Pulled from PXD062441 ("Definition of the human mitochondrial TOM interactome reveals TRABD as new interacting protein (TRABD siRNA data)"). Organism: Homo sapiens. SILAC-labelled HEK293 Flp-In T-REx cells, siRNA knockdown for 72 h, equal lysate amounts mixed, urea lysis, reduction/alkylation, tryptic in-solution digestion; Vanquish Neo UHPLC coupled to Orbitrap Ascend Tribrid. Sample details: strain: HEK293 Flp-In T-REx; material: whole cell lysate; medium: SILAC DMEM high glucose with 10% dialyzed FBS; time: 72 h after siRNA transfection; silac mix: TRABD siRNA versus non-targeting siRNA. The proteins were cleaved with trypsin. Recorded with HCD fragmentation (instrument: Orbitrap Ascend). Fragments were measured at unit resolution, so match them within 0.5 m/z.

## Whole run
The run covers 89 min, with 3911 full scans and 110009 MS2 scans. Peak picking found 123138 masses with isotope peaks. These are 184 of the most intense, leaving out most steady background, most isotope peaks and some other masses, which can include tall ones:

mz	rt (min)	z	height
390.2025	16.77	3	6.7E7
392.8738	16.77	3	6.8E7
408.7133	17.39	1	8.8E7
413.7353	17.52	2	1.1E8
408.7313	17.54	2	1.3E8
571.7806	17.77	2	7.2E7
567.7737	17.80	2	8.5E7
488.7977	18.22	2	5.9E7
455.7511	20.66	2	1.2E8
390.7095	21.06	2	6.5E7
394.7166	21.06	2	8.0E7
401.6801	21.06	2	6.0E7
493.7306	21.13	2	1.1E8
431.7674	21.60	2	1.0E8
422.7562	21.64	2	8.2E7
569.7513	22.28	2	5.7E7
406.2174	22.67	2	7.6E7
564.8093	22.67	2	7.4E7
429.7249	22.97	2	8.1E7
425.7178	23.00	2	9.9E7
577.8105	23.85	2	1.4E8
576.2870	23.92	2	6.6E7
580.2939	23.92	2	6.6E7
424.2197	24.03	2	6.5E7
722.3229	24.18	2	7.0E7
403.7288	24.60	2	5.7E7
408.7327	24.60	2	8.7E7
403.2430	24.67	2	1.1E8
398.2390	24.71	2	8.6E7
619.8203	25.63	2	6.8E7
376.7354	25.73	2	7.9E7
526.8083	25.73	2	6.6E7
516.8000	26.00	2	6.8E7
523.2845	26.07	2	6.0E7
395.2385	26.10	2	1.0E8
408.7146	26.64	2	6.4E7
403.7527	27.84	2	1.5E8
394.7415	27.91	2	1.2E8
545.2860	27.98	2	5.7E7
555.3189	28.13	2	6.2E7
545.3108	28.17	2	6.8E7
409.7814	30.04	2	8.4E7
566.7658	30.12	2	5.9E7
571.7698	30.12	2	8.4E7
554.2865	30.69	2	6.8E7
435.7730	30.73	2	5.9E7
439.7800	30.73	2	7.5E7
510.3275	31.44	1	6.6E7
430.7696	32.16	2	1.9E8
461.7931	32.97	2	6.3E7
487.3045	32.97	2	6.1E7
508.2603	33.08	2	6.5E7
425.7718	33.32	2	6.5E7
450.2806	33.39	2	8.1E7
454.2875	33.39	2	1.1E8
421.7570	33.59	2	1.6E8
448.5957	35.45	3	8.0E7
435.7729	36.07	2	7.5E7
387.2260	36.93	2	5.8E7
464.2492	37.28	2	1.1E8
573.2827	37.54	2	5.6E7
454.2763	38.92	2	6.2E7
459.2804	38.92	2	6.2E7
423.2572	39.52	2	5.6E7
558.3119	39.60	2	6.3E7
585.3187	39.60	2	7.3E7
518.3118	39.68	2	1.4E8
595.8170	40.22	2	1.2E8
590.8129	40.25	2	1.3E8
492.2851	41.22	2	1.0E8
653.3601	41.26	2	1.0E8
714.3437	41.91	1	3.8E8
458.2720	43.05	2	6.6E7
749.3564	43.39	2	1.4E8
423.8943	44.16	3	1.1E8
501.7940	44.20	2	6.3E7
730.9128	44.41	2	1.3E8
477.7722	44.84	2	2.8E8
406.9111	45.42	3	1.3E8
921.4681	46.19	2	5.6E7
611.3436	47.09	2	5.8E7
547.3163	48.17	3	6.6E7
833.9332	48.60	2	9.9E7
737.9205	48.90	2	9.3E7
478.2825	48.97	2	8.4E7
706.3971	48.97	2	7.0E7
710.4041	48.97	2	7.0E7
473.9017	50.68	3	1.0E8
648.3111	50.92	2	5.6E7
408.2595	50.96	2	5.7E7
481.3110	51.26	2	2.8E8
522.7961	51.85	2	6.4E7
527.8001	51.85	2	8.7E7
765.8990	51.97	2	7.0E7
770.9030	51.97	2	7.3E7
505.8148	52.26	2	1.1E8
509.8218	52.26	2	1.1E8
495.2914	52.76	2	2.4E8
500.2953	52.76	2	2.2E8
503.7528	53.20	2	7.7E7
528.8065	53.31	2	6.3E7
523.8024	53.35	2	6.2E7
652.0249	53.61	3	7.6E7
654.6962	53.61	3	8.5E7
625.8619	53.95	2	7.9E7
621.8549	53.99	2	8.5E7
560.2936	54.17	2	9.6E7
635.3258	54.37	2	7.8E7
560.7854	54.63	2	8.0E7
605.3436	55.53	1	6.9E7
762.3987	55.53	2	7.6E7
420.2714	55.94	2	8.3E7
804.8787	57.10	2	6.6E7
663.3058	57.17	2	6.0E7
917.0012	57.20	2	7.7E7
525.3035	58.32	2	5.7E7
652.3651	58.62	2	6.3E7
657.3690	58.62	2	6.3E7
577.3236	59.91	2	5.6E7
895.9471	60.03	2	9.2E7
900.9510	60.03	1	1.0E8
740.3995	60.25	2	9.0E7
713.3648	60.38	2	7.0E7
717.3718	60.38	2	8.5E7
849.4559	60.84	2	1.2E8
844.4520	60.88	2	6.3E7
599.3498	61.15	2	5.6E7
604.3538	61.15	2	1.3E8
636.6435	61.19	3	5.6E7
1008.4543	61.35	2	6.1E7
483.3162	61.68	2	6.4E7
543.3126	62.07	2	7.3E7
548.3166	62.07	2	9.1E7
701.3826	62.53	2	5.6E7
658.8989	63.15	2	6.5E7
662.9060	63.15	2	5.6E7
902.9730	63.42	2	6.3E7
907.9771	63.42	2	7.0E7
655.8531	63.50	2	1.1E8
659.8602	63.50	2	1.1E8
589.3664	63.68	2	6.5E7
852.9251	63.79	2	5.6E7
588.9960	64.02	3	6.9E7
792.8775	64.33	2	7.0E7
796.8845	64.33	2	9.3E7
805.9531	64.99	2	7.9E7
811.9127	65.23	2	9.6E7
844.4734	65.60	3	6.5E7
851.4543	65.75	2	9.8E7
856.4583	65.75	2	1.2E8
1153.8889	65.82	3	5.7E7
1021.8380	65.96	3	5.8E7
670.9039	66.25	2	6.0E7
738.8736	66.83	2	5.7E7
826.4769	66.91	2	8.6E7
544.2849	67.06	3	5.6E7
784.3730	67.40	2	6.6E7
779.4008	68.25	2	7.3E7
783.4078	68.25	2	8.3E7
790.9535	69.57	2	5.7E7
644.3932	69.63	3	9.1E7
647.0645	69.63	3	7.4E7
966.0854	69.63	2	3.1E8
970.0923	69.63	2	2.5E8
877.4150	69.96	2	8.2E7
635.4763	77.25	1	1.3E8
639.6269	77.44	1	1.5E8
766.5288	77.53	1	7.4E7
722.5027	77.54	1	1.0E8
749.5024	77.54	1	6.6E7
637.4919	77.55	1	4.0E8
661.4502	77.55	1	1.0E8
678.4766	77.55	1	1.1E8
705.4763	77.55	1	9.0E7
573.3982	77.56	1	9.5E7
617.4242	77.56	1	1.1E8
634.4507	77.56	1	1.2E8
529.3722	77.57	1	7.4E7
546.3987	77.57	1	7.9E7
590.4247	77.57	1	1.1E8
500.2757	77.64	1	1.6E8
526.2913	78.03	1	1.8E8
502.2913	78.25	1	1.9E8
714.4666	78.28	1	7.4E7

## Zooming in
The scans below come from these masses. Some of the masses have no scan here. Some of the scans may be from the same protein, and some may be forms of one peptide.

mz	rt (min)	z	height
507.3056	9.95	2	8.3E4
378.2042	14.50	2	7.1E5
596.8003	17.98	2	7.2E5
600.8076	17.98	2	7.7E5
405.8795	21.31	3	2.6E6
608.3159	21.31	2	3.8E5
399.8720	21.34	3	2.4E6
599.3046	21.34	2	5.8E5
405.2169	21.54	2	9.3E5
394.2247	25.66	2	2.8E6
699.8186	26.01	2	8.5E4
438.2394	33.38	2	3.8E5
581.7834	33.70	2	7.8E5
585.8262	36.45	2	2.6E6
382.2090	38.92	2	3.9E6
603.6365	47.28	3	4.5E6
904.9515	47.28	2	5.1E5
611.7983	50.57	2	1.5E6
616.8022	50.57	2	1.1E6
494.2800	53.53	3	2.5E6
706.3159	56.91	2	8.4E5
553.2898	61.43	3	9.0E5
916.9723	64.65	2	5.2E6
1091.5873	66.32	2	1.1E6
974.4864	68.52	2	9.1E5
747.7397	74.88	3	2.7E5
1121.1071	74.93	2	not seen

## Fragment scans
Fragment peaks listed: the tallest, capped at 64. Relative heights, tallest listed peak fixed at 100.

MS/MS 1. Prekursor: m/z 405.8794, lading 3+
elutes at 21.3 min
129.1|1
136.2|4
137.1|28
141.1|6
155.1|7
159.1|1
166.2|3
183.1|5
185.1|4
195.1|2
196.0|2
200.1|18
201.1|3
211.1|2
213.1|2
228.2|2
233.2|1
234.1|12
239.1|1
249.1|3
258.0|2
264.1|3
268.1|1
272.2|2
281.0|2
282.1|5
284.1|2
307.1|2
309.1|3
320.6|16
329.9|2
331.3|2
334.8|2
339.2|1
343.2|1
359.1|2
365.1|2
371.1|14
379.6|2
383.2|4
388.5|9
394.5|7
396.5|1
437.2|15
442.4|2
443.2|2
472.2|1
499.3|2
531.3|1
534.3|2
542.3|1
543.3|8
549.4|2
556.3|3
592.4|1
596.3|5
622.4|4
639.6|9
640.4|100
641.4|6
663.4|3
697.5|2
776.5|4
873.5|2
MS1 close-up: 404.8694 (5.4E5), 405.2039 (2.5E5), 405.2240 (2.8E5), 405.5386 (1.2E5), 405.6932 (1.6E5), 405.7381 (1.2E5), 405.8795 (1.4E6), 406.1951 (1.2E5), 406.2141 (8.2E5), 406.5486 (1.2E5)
Assignments: 185.1 = y1 +R[+10.0083], 282.1 = y2 +P, 383.2 = y3 +T, 543.3 = y4 +C[+57.0215], 272.2 = y4++, 640.4 = y5 +P, 320.6 = y5++, 776.5 = y6 +K[+8.0142], 388.5 = y6++, 873.5 = y7 +P, 437.2 = y7++, 264.1 = y2-H2O, 622.4 = y5-H2O, 200.1 = a2, 641.4 = y5 iso1
Proposed peptide: NIDPK[+8.0142]PC[+57.0215]TPR[+10.0083]
Certainty: high
Source protein: DAZ-associated protein 1 (DAZAP1, Q96EP5)

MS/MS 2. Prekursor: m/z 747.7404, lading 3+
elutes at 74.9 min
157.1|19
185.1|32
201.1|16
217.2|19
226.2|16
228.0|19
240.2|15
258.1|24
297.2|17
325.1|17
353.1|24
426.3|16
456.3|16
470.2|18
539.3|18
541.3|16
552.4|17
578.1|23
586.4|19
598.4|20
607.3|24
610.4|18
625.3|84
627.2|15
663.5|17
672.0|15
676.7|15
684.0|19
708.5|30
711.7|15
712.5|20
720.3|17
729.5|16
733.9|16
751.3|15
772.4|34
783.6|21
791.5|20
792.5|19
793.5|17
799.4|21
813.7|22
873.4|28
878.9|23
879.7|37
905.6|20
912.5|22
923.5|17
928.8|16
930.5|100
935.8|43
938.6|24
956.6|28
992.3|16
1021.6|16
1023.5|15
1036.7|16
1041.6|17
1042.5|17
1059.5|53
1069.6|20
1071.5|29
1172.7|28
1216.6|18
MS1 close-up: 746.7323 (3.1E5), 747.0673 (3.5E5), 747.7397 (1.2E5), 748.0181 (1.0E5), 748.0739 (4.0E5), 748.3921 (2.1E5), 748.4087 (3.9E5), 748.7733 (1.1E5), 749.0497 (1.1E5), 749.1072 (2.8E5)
Assignments: 185.1 = y1 +R[+10.0083], 157.1 = y3++ +GA, 625.3 = y6 +PNT, 772.4 = y7 +F, 873.4 = y8 +T, 930.5 = y9 +G, 1059.5 = y10 +E, 1172.7 = y11 +L, 672.0 = y13++ +GL, 813.7 = y16++ +IAV, 729.5 = b8, 956.6 = b11 +AVG, 1069.6 = b12 +L, 607.3 = y6-H2O, 912.5 = y9-H2O, 1041.6 = y10-H2O, 598.4 = b7-H2O, 938.6 = b11-H2O
Proposed peptide: STGVALSIAVGLLEGTFPNTGAR[+10.0083]
Certainty: high
Source protein: Protein transport protein Sec23B (SEC23B, Q15437)

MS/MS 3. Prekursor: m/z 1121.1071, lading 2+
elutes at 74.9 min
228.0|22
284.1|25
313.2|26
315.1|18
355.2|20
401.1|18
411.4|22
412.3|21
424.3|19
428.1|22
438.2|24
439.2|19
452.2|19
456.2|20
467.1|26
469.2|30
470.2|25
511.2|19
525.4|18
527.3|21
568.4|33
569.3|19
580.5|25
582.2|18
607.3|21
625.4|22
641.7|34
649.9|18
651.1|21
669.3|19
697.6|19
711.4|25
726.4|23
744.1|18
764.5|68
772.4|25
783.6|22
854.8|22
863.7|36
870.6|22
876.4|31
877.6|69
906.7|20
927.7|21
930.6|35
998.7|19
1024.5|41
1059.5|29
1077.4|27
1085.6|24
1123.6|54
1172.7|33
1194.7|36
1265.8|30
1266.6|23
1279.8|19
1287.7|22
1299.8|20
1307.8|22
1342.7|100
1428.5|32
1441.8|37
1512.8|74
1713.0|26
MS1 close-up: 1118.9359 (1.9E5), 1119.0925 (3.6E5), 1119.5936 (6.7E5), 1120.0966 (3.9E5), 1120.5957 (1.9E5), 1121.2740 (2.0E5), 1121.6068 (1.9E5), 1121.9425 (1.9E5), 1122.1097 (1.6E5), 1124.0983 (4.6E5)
Same neutral mass as scan 2, in a different charge state and at about the same time. Shared peaks include scan 2's y6, y7, y9, y10 and y11.
Assignments: 313.2 = y3 +GAR[+10.0083], 625.4 = y6 +PNT, 772.4 = y7 +F, 930.6 = y9 +GT, 1059.5 = y10 +E, 1172.7 = y11 +L, 1342.7 = y13 +GL, 1441.8 = y14 +V, 1512.8 = y15 +A, 1713.0 = y17 +SI, 998.7 = y20++ +VAL, 607.3 = y6-H2O, 228.0 = b3-H2O, 711.4 = b8-H2O, 511.2 = b6-H2O or y5-NH3
Proposed peptide: STGVALSIAVGLLEGTFPNTGAR[+10.0083]
Certainty: high
Source protein: Protein transport protein Sec23B (SEC23B, Q15437)

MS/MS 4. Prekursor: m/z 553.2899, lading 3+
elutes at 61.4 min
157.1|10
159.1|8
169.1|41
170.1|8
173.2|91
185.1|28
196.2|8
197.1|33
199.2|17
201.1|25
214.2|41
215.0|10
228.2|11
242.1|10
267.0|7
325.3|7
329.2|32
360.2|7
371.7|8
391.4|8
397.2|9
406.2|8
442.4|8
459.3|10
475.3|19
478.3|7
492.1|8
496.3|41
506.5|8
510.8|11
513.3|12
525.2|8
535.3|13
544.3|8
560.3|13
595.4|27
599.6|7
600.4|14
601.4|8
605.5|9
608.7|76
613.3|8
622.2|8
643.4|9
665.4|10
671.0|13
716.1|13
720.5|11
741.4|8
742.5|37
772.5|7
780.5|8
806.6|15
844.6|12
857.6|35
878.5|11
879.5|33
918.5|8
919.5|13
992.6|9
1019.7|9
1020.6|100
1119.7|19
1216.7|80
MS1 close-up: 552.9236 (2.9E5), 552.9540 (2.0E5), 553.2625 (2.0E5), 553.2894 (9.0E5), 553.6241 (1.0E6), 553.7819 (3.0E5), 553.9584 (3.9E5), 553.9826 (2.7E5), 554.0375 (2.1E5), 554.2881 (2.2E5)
Assignments: 185.1 = y1 +R[+10.0083], 496.3 = y4 +SHS, 595.4 = y5 +V, 742.5 = y6 +F, 371.7 = y6++, 857.6 = y7 +D, 1020.6 = y8 +Y, 510.8 = y8++, 1119.7 = y9 +V, 560.3 = y9++, 1216.7 = y10 +P, 608.7 = y10++, 665.4 = y11++ +I, 201.1 = b2 +TV, 329.2 = b3 +Q, 442.4 = b4 +I, 391.4 = y3-H2O, 478.3 = y4-H2O, 720.5 = y12-H2O++, 173.2 = a2
Proposed peptide: TVQIPVYDFVSHSR[+10.0083]
Certainty: high
Source protein: Uridine-cytidine kinase 2 (UCK2, Q9BZX2)

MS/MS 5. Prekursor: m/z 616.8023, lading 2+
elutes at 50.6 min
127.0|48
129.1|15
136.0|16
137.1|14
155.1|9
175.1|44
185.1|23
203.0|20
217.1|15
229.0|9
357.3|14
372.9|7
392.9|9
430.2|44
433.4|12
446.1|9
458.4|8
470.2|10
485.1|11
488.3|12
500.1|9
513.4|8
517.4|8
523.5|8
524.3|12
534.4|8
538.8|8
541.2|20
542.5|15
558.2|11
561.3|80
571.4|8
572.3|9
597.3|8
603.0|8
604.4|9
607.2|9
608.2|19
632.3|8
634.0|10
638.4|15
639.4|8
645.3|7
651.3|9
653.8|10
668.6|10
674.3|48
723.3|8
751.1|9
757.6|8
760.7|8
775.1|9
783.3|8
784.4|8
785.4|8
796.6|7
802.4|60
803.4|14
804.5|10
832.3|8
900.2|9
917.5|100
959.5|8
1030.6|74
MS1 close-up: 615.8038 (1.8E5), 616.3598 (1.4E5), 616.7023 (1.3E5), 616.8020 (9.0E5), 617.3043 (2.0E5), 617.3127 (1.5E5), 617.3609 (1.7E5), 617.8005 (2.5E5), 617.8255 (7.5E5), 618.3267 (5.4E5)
Assignments: 185.1 = y1 +R[+10.0083], 430.2 = y4 +GTS, 561.3 = y5 +M, 674.3 = y6 +L, 802.4 = y7 +Q, 917.5 = y8 +D, 1030.6 = y9 +L, 203.0 = b2 +AM, 784.4 = y7-H2O, 541.2 = b5-H2O, 175.1 = a2
Proposed peptide: AMLDQLMGTSR[+10.0083]
Certainty: high
Source protein: Putative RNA-binding protein Luc7-like 2 (LUC7L2, Q9Y383)

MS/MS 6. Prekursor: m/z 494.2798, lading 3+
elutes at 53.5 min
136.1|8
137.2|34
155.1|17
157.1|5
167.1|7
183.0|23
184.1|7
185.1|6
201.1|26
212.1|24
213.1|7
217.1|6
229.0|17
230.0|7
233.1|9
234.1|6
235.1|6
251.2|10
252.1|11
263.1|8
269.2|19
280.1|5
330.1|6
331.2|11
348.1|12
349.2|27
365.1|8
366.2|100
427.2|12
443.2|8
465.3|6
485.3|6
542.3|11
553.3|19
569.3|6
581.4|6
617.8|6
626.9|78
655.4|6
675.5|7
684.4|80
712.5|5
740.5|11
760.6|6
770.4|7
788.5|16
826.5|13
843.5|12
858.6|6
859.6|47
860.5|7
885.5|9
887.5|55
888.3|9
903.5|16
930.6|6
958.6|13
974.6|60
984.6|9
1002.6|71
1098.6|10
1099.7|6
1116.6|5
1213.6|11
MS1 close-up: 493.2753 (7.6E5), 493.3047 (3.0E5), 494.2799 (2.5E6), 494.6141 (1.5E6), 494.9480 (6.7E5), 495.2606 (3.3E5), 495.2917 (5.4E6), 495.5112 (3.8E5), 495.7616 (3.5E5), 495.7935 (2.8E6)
Assignments: 155.1 = y1 +K[+8.0142], 269.2 = y2 +N, 366.2 = y3 +P, 465.3 = y4 +V, 233.1 = y4++, 365.1 = y6++ +YT, 826.5 = y7 +P, 553.3 = y9++ +LR[+10.0083], 626.9 = y10++ +F, 684.4 = y11++ +D, 229.0 = b2 +LD, 655.4 = b5 +FLR[+10.0083], 137.2 = y1-H2O, 251.2 = y2-H2O, 252.1 = y2-NH3, 349.2 = y3-NH3, 617.8 = y10-H2O++, 675.5 = y11-H2O++, 212.1 = b2-NH3, 1098.6 = b9-NH3, 201.1 = a2, 348.1 = a3 or y3-H2O, 136.1 = immonium Y, 1099.7 = b9-NH3 iso1
Proposed peptide: LDFLR[+10.0083]PYTVPNK[+8.0142]
Certainty: high
Source protein: Proteasome subunit beta type-7 (PSMB7, Q99436)

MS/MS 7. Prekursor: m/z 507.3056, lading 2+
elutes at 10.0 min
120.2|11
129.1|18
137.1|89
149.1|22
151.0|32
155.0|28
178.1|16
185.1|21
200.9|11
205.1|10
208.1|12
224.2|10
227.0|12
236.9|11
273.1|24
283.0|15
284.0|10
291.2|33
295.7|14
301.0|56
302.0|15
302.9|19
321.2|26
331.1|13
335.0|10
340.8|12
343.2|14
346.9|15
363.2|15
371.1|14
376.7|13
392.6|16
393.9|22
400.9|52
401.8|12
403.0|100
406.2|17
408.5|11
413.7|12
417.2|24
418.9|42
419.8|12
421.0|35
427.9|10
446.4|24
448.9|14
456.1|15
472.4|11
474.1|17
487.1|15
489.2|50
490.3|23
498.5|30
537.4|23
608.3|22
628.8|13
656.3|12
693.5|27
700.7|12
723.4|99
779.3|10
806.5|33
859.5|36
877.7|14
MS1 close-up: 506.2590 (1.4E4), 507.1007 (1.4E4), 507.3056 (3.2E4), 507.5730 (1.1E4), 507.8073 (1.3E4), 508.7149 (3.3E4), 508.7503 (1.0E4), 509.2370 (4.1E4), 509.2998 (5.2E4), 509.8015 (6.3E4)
Assignments: 155.0 = y1 +K[+8.0142], 291.2 = y2 +K[+8.0142], 406.2 = y3 +D, 806.5 = y7, 208.1 = b2 +K[+8.0142]A, 723.4 = b7, 859.5 = b8 +K[+8.0142], 137.1 = y1-H2O, 608.3 = y5 or b6, 498.5 = precursor-H2O++
Proposed peptide: K[+8.0142]AVVDSDK[+8.0142]K[+8.0142]
Certainty: high
Source protein: Probable ATP-dependent RNA helicase DDX46 (DDX46, Q7L014)

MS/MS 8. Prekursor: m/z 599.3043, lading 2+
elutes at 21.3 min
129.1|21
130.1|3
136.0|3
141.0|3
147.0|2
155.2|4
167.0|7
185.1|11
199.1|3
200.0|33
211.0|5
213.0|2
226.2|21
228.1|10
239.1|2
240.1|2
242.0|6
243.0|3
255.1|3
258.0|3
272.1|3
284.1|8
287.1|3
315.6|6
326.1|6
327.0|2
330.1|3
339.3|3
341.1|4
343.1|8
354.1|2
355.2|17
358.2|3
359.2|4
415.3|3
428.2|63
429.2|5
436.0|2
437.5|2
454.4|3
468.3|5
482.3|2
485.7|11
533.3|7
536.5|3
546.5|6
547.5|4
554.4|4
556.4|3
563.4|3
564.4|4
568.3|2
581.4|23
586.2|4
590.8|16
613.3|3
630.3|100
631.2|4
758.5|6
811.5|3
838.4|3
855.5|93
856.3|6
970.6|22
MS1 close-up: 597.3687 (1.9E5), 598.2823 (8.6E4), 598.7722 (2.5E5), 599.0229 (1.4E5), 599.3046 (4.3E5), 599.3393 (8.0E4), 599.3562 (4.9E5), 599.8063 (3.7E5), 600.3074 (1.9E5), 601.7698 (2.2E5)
Relative to scan 1, the neutral mass is about 18.02 Da lighter. Shifted by that mass, divided by the ion's charge: that scan's y6 to 758.5, y7 to 855.5, y7++ to 428.2.
Assignments: 272.1 = y2 +PR, 533.3 = y4 +C[+57.0215]T, 630.3 = y5 +P, 758.5 = y6 +K, 855.5 = y7 +P, 428.2 = y7++, 970.6 = y8 +D, 485.7 = y8++, 228.1 = b2 +NI, 343.1 = b3 +D, 568.3 = b5 +PK, 255.1 = y2-NH3, 355.2 = y3-H2O, 613.3 = y5-NH3, 838.4 = y7-NH3, 211.0 = b2-NH3, 326.1 = b3-NH3, 200.0 = a2, 631.2 = y5 iso1, 856.3 = y7 iso1
Proposed peptide: NIDPKPC[+57.0215]TPR
Certainty: high
Source protein: DAZ-associated protein 1 (DAZAP1, Q96EP5)

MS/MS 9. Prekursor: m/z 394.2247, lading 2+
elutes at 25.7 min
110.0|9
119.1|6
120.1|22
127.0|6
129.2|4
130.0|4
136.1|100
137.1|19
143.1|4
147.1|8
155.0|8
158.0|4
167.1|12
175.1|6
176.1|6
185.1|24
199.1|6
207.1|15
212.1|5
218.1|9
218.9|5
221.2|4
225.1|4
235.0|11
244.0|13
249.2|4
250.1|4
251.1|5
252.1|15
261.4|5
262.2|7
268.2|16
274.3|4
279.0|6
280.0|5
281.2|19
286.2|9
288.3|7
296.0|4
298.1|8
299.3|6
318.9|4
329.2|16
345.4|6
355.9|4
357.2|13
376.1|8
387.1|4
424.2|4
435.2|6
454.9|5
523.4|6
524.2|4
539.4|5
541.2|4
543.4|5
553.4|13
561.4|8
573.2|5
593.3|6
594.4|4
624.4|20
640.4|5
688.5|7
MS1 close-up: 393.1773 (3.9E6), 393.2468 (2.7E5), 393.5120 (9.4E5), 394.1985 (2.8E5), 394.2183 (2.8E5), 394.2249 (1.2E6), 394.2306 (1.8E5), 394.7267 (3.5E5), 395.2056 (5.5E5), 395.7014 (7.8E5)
Assignments: 155.0 = y1 +K[+8.0142], 268.2 = y2 +I, 553.4 = y5 +GDI, 624.4 = y6 +A, 235.0 = b2 +YA, 207.1 = a2
Proposed peptide: YAGDIIK[+8.0142]
Certainty: high
Source protein: Probable ATP-dependent RNA helicase DDX46 (DDX46, Q7L014)

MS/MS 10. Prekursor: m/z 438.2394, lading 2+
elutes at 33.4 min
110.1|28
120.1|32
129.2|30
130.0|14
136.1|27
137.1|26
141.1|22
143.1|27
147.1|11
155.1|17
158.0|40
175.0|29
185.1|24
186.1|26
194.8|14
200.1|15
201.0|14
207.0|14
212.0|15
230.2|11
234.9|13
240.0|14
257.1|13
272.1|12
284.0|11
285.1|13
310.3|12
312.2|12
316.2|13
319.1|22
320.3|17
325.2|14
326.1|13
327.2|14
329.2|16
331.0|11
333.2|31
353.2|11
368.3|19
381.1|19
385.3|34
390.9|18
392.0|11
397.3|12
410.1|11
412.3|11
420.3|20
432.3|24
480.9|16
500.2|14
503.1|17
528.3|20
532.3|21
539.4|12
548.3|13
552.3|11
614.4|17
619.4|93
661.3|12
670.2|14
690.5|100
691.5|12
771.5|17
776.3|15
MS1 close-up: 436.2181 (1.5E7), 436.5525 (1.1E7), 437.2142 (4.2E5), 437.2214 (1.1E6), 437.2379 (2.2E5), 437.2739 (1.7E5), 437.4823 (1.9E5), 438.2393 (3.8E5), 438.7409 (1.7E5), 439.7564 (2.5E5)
Assignments: 175.0 = y1 +R, 385.3 = y3 +PL, 532.3 = y4 +F, 619.4 = y5 +S, 690.5 = y6 +A, 186.1 = b2 +NA, 257.1 = b3 +A, 240.0 = b3-NH3, 158.0 = a2, 120.1 = immonium F, 691.5 = y6 iso1
Proposed peptide: NAASFPLR
Certainty: high
Source protein: Nipped-B-like protein (NIPBL, Q6KC79)

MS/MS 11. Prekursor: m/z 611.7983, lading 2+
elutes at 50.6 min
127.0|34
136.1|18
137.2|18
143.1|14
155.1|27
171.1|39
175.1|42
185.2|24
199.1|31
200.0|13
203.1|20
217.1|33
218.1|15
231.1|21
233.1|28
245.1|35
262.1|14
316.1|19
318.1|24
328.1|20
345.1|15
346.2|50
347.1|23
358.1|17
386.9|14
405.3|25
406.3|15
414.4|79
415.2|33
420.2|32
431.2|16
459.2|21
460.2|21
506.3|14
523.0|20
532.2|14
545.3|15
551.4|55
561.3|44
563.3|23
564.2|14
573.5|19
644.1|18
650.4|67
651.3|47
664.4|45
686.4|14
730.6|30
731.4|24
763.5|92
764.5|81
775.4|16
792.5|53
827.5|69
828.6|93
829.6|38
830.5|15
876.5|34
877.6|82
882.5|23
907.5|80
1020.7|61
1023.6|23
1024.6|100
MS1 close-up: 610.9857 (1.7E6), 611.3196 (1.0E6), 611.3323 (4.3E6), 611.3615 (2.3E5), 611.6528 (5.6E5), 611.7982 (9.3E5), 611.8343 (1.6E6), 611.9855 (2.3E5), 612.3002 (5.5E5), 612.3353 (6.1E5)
Compared with scan 5, the neutral mass is about 10.01 Da lighter. Recurring here: scan 5's b2. Moved by the same mass: that scan's y4 to 420.2, y5 to 551.4, y6 to 664.4, y7 to 792.5, y8 to 907.5.
Assignments: 262.1 = y2 +SR, 420.2 = y4 +GT, 551.4 = y5 +M, 664.4 = y6 +L, 792.5 = y7 +Q, 907.5 = y8 +D, 1020.7 = y9 +L, 203.1 = b2 +AM, 316.1 = b3 +L, 431.2 = b4 +D, 185.2 = b2-H2O, 175.1 = y1 or a2, 775.4 = y7-NH3 or a7
Proposed peptide: AMLDQLMGTSR
Certainty: high
Source protein: Putative RNA-binding protein Luc7-like 2 (LUC7L2, Q9Y383)

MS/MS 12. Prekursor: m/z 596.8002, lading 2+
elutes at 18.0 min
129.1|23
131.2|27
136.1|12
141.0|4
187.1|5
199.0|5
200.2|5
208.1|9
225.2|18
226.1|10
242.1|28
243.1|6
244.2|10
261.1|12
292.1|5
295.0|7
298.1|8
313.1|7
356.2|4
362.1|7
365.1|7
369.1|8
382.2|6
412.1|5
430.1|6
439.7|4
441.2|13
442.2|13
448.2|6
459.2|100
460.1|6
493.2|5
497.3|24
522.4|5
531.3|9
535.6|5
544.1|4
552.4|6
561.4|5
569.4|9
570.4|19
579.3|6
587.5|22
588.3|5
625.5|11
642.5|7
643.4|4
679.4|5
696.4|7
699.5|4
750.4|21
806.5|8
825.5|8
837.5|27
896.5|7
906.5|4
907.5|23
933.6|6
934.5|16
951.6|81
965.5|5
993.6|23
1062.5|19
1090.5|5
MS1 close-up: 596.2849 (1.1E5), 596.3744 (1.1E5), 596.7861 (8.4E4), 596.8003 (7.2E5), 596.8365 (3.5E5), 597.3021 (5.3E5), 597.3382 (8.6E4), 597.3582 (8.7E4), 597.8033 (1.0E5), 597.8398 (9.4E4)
Assignments: 261.1 = y2 +NK, 362.1 = y3 +T, 459.2 = y4 +P, 750.4 = y6 +YQ, 837.5 = y7 +S, 951.6 = y8 +N, 242.1 = b2 +LQ, 356.2 = b3 +N, 129.1 = y1-H2O, 244.2 = y2-NH3, 441.2 = y4-H2O, 442.2 = y4-NH3, 569.4 = y5-H2O, 570.4 = y5-NH3, 933.6 = y8-H2O, 934.5 = y8-NH3, 1062.5 = y9-NH3, 531.3 = y9-H2O++, 225.2 = b2-NH3, 136.1 = immonium Y, 460.1 = y4 iso1
Proposed peptide: LQNSYQPTNK
Certainty: high
Source protein: Probable ATP-dependent RNA helicase DDX46 (DDX46, Q7L014)

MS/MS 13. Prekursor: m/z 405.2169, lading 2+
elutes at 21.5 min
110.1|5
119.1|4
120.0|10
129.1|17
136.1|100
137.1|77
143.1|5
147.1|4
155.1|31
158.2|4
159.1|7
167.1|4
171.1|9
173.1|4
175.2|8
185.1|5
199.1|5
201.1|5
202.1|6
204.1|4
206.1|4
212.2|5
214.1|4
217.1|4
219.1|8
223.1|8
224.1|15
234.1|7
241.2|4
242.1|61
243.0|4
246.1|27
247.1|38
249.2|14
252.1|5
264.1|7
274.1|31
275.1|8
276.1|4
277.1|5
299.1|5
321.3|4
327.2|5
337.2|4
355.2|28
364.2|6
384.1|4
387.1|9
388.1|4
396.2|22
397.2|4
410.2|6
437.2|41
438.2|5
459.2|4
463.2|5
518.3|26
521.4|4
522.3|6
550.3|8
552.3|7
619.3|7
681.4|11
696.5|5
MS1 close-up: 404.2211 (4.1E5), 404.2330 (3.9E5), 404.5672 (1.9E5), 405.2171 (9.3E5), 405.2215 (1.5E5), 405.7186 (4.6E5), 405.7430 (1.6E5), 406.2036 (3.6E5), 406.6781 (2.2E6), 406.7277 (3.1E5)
Assignments: 155.1 = y1 +K[+8.0142], 242.1 = y2 +S, 355.2 = y3 +I, 327.2 = b2 +YY, 384.1 = b3 +G, 224.1 = y2-H2O, 337.2 = y3-H2O, 437.2 = b4-H2O, 550.3 = b5-H2O, 299.1 = a2, 396.2 = precursor-H2O++, 438.2 = b4-H2O iso1
Proposed peptide: YYGAISK[+8.0142]
Certainty: high
Source protein: Nipped-B-like protein (NIPBL, Q6KC79)

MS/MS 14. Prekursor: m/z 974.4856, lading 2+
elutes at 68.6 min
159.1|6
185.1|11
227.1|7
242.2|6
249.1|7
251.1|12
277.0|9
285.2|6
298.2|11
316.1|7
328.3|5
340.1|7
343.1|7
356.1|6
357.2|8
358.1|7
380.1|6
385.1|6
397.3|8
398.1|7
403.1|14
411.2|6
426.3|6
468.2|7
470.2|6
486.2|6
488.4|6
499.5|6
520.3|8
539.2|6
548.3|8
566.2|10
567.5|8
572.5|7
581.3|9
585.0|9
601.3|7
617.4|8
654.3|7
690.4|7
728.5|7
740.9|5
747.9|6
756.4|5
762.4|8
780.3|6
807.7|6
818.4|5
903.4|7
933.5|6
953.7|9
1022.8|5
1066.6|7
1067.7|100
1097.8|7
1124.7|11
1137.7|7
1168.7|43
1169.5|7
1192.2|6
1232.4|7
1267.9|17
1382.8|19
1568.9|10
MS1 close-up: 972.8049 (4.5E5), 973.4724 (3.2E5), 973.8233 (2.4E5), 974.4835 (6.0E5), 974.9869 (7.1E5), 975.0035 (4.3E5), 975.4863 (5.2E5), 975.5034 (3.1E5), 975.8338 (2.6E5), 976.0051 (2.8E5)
Assignments: 185.1 = y1 +R[+10.0083], 298.2 = y2 +L, 397.3 = y3 +V, 468.2 = y4 +A, 581.3 = y5 +L, 728.5 = y6 +F, 1067.7 = y9 +PQN, 1168.7 = y10 +T, 585.0 = y10++, 1267.9 = y11 +V, 1382.8 = y12 +D, 756.4 = y13++ +E, 1568.9 = y14 +G, 380.1 = b3 +DYT, 566.2 = b5 +GE, 780.3 = b7 +DV, 953.7 = y8-NH3, 548.3 = b5-H2O, 762.4 = b7-H2O, 251.1 = a2, 1169.5 = y10 iso1
Proposed peptide: DYTGEDVTPQNFLAVLR[+10.0083]
Certainty: high
Source protein: Legumain (LGMN, Q99538)

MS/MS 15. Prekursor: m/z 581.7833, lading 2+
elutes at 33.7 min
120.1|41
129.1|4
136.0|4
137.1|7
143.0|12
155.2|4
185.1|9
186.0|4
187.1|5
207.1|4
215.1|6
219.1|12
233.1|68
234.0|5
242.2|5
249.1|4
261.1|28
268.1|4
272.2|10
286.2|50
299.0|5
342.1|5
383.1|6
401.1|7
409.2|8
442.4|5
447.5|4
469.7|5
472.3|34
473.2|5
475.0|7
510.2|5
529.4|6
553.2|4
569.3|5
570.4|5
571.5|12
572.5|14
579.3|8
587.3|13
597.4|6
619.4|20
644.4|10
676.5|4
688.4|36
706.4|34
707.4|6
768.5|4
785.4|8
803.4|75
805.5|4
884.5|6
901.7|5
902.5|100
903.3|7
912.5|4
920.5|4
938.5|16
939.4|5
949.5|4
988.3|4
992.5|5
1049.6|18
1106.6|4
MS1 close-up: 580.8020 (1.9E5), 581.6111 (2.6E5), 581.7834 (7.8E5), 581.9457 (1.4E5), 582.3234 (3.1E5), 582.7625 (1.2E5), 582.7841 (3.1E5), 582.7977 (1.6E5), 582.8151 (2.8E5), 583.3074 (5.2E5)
Assignments: 185.1 = y1 +R[+10.0083], 286.2 = y2 +T, 401.1 = y3 +D, 472.3 = y4 +A, 587.3 = y5 +D, 688.4 = y6 +T, 803.4 = y7 +D, 902.5 = y8 +V, 1049.6 = y9 +F, 261.1 = b2 +LF, 268.1 = y2-H2O, 569.3 = y5-H2O, 570.4 = y5-NH3, 785.4 = y7-H2O, 884.5 = y8-H2O, 233.1 = a2, 120.1 = immonium F, 473.2 = y4 iso1, 903.3 = y8 iso1
Proposed peptide: LFVDTDADTR[+10.0083]
Certainty: high
Source protein: Uridine-cytidine kinase 2 (UCK2, Q9BZX2)

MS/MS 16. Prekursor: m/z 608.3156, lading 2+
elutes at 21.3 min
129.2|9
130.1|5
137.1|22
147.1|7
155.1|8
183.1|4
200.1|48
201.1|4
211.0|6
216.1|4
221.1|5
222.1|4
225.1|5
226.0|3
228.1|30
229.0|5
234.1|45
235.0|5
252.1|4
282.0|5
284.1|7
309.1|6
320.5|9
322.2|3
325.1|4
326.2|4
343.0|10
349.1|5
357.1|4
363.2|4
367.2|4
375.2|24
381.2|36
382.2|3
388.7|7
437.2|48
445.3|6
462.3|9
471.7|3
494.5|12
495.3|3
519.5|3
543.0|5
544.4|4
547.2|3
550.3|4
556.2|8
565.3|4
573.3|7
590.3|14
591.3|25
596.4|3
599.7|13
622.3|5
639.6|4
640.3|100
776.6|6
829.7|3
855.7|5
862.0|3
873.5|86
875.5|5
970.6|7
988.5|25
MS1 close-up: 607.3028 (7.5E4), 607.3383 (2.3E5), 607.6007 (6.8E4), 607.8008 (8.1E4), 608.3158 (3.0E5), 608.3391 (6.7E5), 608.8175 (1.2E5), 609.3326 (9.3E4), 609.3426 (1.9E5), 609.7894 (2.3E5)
The same neutral mass as scan 1, at another charge and at about the same time. Recurring here: that scan's y5, y5++, y7 and y7++.
Assignments: 640.3 = y5, 320.5 = y5++, 873.5 = y7 +PK[+8.0142], 437.2 = y7++, 988.5 = y8 +D, 228.1 = b2 +NI, 343.0 = b3 +D, 622.3 = y5-H2O, 970.6 = y8-H2O, 325.1 = b3-H2O, 326.2 = b3-NH3, 200.1 = a2, 599.7 = precursor-H2O++
Proposed peptide: NIDPK[+8.0142]PC[+57.0215]TPR[+10.0083]
Certainty: high
Source protein: DAZ-associated protein 1 (DAZAP1, Q96EP5)

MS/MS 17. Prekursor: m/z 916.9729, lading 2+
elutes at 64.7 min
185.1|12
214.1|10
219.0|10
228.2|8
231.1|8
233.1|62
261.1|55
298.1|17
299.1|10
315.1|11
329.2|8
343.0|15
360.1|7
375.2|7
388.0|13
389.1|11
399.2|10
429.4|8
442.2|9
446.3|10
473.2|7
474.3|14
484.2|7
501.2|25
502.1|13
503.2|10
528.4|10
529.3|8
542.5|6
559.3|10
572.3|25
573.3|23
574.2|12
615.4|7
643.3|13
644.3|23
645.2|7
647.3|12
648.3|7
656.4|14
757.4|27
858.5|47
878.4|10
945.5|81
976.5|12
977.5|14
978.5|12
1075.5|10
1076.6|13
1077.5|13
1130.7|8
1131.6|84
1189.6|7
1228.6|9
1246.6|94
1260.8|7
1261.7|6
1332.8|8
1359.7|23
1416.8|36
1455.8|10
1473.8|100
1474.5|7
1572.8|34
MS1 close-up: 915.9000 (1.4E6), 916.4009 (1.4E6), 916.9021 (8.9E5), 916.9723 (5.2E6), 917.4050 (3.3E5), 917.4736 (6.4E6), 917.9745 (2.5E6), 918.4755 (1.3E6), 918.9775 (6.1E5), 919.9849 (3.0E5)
Assignments: 185.1 = y1 +R[+10.0083], 298.1 = y2 +L, 528.4 = y4 +ET, 656.4 = y5 +Q, 757.4 = y6 +T, 858.5 = y7 +T, 945.5 = y8 +S, 473.2 = y8++, 1131.6 = y9 +W, 1246.6 = y10 +D, 1359.7 = y11 +L, 1416.8 = y12 +G, 1473.8 = y13 +G, 1572.8 = y14 +V, 261.1 = b2 +LF, 474.3 = b5 +VGG, 1076.6 = b10, 1228.6 = y10-H2O, 1455.8 = y13-H2O, 233.1 = a2, 446.3 = a5, 559.3 = a6, 399.2 = y3 or b4-H2O
Proposed peptide: LFVGGLDWSTTQETLR[+10.0083]
Certainty: high
Source protein: DAZ-associated protein 1 (DAZAP1, Q96EP5)

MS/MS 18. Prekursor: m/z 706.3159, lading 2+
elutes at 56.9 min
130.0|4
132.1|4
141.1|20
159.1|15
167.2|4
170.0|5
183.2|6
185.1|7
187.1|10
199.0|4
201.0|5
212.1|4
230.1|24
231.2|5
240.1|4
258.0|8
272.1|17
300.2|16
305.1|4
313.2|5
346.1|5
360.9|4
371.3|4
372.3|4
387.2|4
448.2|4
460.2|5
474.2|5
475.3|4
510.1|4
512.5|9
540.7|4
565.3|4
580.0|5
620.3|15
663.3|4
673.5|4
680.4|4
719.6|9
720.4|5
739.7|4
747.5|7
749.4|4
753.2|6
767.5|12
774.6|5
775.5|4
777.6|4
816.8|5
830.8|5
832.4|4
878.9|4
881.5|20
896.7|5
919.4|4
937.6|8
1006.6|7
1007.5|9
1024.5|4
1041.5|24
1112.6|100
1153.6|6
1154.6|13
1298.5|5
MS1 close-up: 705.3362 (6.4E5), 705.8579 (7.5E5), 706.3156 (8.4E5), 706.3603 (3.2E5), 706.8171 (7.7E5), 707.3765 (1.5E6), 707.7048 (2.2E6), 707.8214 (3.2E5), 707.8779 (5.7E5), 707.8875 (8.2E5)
Assignments: 185.1 = y1 +R[+10.0083], 313.2 = y2 +Q, 460.2 = y3 +F, 620.3 = y4 +C[+57.0215], 767.5 = y5 +F, 881.5 = y6 +N, 1041.5 = y7 +C[+57.0215], 1112.6 = y8 +A, 1298.5 = y9 +W, 300.2 = b2 +LW, 371.3 = b3 +A, 167.2 = y1-H2O, 749.4 = y5-H2O, 1024.5 = y7-NH3, 272.1 = a2, 159.1 = immonium W
Proposed peptide: LWAC[+57.0215]NFC[+57.0215]FQR[+10.0083]
Certainty: high
Source protein: Protein transport protein Sec23B (SEC23B, Q15437)

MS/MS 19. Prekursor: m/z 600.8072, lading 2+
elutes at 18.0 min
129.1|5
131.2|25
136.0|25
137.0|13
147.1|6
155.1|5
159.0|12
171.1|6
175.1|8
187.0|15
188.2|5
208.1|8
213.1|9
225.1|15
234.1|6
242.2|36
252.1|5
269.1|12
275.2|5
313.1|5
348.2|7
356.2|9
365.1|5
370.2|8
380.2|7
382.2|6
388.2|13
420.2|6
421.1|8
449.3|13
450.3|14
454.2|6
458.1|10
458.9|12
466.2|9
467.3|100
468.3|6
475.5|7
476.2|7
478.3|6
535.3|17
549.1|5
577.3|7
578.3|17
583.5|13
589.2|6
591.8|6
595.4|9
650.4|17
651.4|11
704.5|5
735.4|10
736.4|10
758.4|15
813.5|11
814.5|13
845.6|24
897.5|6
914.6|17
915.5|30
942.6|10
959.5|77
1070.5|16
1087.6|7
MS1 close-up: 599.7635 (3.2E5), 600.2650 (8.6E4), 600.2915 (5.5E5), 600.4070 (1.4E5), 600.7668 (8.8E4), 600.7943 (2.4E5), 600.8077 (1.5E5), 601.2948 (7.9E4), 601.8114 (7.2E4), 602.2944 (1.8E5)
Relative to scan 12, the neutral mass is about 8.01 Da heavier. The peaks in common include that scan's b2 and b3. Shifted by that mass: that scan's y2 to 269.1, y3 to 370.2, y4 to 467.3, y6 to 758.4, y7 to 845.6.
Assignments: 155.1 = y1 +K[+8.0142], 269.1 = y2 +N, 370.2 = y3 +T, 467.3 = y4 +P, 595.4 = y5 +Q, 758.4 = y6 +Y, 845.6 = y7 +S, 959.5 = y8 +N, 1087.6 = y9 +Q, 242.2 = b2 +LQ, 356.2 = b3 +N, 449.3 = y4-H2O, 450.3 = y4-NH3, 577.3 = y5-H2O, 1070.5 = y9-NH3, 535.3 = y9-H2O++, 225.1 = b2-NH3, 589.2 = b5-NH3, 814.5 = b7-NH3, 914.6 = b8-H2O, 578.3 = y5-NH3 or a5, 591.8 = precursor-H2O++, 136.0 = immonium Y, 468.3 = y4 iso1
Proposed peptide: LQNSYQPTNK[+8.0142]
Certainty: high
Source protein: Probable ATP-dependent RNA helicase DDX46 (DDX46, Q7L014)

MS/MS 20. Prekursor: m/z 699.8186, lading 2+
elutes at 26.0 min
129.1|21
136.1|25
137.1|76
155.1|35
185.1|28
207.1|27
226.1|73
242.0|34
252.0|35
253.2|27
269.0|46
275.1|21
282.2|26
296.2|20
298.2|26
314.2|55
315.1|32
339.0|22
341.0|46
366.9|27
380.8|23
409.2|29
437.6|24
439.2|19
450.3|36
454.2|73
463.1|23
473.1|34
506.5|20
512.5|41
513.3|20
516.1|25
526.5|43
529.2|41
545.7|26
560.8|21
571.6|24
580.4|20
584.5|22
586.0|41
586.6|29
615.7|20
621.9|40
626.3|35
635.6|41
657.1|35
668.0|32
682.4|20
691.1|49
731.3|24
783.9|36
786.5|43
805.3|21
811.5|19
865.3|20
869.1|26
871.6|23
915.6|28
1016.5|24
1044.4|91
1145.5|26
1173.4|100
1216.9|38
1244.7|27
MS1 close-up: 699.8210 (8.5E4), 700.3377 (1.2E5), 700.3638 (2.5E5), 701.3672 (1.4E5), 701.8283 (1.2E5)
Assignments: 155.1 = y1 +K[+8.0142], 226.1 = y2 +A, 626.3 = y10++, 314.2 = b2 +FR[+10.0083], 657.1 = b5 +PDM, 786.5 = b6 +E, 915.6 = b7 +E, 1044.4 = b8 +E, 1173.4 = b9 +E, 1244.7 = b10 +A, 137.1 = y1-H2O, 296.2 = b2-H2O, 691.1 = precursor-H2O++
Proposed peptide: FR[+10.0083]PDMEEEEAK[+8.0142]
Certainty: high
Source protein: Proteasome subunit beta type-7 (PSMB7, Q99436)

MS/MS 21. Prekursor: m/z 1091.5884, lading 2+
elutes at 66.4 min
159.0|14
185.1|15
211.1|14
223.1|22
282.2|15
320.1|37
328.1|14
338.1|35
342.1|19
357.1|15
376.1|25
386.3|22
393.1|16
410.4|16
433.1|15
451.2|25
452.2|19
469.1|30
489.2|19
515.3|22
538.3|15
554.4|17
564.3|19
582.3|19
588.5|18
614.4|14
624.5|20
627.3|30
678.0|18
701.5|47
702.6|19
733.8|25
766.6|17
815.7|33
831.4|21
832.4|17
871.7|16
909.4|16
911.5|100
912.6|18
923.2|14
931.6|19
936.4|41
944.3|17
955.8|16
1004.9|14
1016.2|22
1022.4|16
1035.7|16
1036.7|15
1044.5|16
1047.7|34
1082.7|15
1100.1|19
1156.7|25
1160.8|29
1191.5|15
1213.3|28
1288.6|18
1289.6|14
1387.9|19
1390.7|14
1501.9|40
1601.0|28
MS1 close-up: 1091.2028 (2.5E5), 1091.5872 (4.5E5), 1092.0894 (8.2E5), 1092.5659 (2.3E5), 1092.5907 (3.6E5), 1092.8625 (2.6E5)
Assignments: 386.3 = y4, 515.3 = y5 +E, 614.4 = y6 +V, 701.5 = y7 +S, 911.5 = y9 +PI, 1047.7 = y10 +K[+8.0142], 1160.8 = y11 +L, 1387.9 = y13 +NL, 1501.9 = y14 +N, 1601.0 = y15 +V, 923.2 = y17++ +MI, 338.1 = b3 +SYS, 469.1 = b4 +M, 582.3 = b5 +I, 909.4 = b8 +VNN, 320.1 = b3-H2O, 451.2 = b4-H2O, 564.3 = b5-H2O, 223.1 = a2, 554.4 = a5, 1082.7 = precursor-H2O++, 702.6 = y7 iso1, 912.6 = y9 iso1
Proposed peptide: SYSMIVNNLLK[+8.0142]PISVEGSSK[+8.0142]
Certainty: high
Source protein: Calcyclin-binding protein (CACYBP, Q9HB71)

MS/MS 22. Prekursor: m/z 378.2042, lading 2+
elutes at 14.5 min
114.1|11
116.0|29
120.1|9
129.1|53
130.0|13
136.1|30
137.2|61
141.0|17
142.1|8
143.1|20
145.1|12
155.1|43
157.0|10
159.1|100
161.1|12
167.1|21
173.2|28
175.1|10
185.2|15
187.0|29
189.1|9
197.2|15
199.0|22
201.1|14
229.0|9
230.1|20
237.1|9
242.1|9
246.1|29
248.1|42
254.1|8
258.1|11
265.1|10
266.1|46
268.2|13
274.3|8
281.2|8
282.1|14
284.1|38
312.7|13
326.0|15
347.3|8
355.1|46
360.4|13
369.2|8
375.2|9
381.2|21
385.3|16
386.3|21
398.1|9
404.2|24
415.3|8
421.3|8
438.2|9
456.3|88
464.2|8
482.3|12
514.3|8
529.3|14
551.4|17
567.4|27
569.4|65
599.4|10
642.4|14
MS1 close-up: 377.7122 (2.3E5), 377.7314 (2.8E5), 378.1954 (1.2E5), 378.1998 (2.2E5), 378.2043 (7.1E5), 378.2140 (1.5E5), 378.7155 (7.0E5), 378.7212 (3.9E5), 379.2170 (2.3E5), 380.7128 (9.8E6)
Assignments: 155.1 = y1 +K[+8.0142], 284.1 = y2 +E, 355.1 = y3 +A, 456.3 = y4 +T, 569.4 = y5 +L, 187.0 = b2 +DA, 137.2 = y1-H2O, 282.1 = b3-H2O, 159.1 = a2, 369.2 = precursor-H2O++
Proposed peptide: DALTAEK[+8.0142]
Certainty: high
Source protein: Calcyclin-binding protein (CACYBP, Q9HB71)

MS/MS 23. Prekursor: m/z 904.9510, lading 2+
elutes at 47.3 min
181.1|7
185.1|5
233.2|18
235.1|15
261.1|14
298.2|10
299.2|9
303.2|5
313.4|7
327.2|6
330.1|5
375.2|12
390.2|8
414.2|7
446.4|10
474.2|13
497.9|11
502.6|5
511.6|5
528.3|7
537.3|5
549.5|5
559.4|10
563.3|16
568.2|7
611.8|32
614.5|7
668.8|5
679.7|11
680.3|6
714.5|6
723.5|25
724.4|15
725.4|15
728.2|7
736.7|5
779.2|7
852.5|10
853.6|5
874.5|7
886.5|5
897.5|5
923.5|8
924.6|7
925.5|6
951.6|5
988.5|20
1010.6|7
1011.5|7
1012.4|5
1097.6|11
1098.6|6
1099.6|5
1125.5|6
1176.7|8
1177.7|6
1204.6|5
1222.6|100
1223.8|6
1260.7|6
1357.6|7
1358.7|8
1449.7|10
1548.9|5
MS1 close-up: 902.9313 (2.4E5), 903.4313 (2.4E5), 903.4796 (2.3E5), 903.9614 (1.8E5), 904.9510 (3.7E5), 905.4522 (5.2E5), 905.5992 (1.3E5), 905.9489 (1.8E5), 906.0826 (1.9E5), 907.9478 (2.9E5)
Assignments: 185.1 = y1 +R[+10.0083], 298.2 = y2 +L, 528.3 = y4 +TE, 714.5 = y6 +GE, 874.5 = y7 +C[+57.0215], 988.5 = y8 +N, 1125.5 = y9 +H, 563.3 = y9++, 1222.6 = y10 +P, 611.8 = y10++, 1449.7 = y13 +GGI, 725.4 = y13++, 1548.9 = y14 +V, 261.1 = b2 +IF, 474.2 = b5 +VGG, 1204.6 = y10-H2O, 233.2 = a2, 446.4 = a5, 559.4 = a6, 1223.8 = y10 iso1
Proposed peptide: IFVGGIPHNC[+57.0215]GETELR[+10.0083]
Certainty: high
Source protein: DAZ-associated protein 1 (DAZAP1, Q96EP5)

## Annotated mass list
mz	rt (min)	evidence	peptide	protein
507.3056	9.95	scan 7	K[+8.0142]AVVDSDK[+8.0142]K[+8.0142]	DDX46
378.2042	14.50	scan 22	DALTAEK[+8.0142]	CACYBP
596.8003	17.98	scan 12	LQNSYQPTNK	DDX46
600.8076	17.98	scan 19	LQNSYQPTNK[+8.0142]	DDX46
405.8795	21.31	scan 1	NIDPK[+8.0142]PC[+57.0215]TPR[+10.0083]	DAZAP1
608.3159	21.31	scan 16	NIDPK[+8.0142]PC[+57.0215]TPR[+10.0083]	DAZAP1
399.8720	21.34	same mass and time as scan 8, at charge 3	NIDPKPC[+57.0215]TPR	DAZAP1
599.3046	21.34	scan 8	NIDPKPC[+57.0215]TPR	DAZAP1
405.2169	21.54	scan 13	YYGAISK[+8.0142]	NIPBL
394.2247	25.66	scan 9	YAGDIIK[+8.0142]	DDX46
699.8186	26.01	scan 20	FR[+10.0083]PDMEEEEAK[+8.0142]	PSMB7
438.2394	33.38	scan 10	NAASFPLR	NIPBL
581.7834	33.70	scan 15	LFVDTDADTR[+10.0083]	UCK2
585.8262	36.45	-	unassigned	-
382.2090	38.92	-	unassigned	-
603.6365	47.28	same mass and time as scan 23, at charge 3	IFVGGIPHNC[+57.0215]GETELR[+10.0083]	DAZAP1
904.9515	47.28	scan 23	IFVGGIPHNC[+57.0215]GETELR[+10.0083]	DAZAP1
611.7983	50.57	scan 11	AMLDQLMGTSR	LUC7L2
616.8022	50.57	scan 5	AMLDQLMGTSR[+10.0083]	LUC7L2
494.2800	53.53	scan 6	LDFLR[+10.0083]PYTVPNK[+8.0142]	PSMB7
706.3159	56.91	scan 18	LWAC[+57.0215]NFC[+57.0215]FQR[+10.0083]	SEC23B
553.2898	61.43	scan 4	TVQIPVYDFVSHSR[+10.0083]	UCK2
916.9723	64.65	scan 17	LFVGGLDWSTTQETLR[+10.0083]	DAZAP1
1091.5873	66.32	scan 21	SYSMIVNNLLK[+8.0142]PISVEGSSK[+8.0142]	CACYBP
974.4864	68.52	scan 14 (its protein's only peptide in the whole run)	DYTGEDVTPQNFLAVLR[+10.0083]	LGMN (rests on one peptide)
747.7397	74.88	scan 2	STGVALSIAVGLLEGTFPNTGAR[+10.0083]	SEC23B
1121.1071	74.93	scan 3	STGVALSIAVGLLEGTFPNTGAR[+10.0083]	SEC23B

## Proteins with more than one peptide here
- Scans 1, 8, 16, 17 and 23: 3 peptides of DAZ-associated protein 1 (DAZAP1, Q96EP5). These scans cover residues 12-27, 79-88 and 115-130 of its 407 residues.
- Scans 2, 3 and 18: 2 peptides of Protein transport protein Sec23B (SEC23B, Q15437). These scans cover residues 82-91 and 265-287 of its 767 residues.
- Scans 4 and 15: 2 peptides of Uridine-cytidine kinase 2 (UCK2, Q9BZX2). These scans cover residues 106-119 and 153-162 of its 261 residues.
- Scans 6 and 20: 2 peptides of Proteasome subunit beta type-7 (PSMB7, Q99436). These scans cover residues 185-195 and 226-237 of its 277 residues.
- Scans 7, 9, 12 and 19: 3 peptides of Probable ATP-dependent RNA helicase DDX46 (DDX46, Q7L014). These scans cover residues 272-280, 730-736 and 1016-1025 of its 1031 residues.
- Scans 10 and 13: 2 peptides of Nipped-B-like protein (NIPBL, Q6KC79). These scans cover residues 266-273 and 2113-2119 of its 2804 residues.
- Scans 21 and 22: 2 peptides of Calcyclin-binding protein (CACYBP, Q9HB71). These scans cover residues 27-33 and 124-143 of its 228 residues.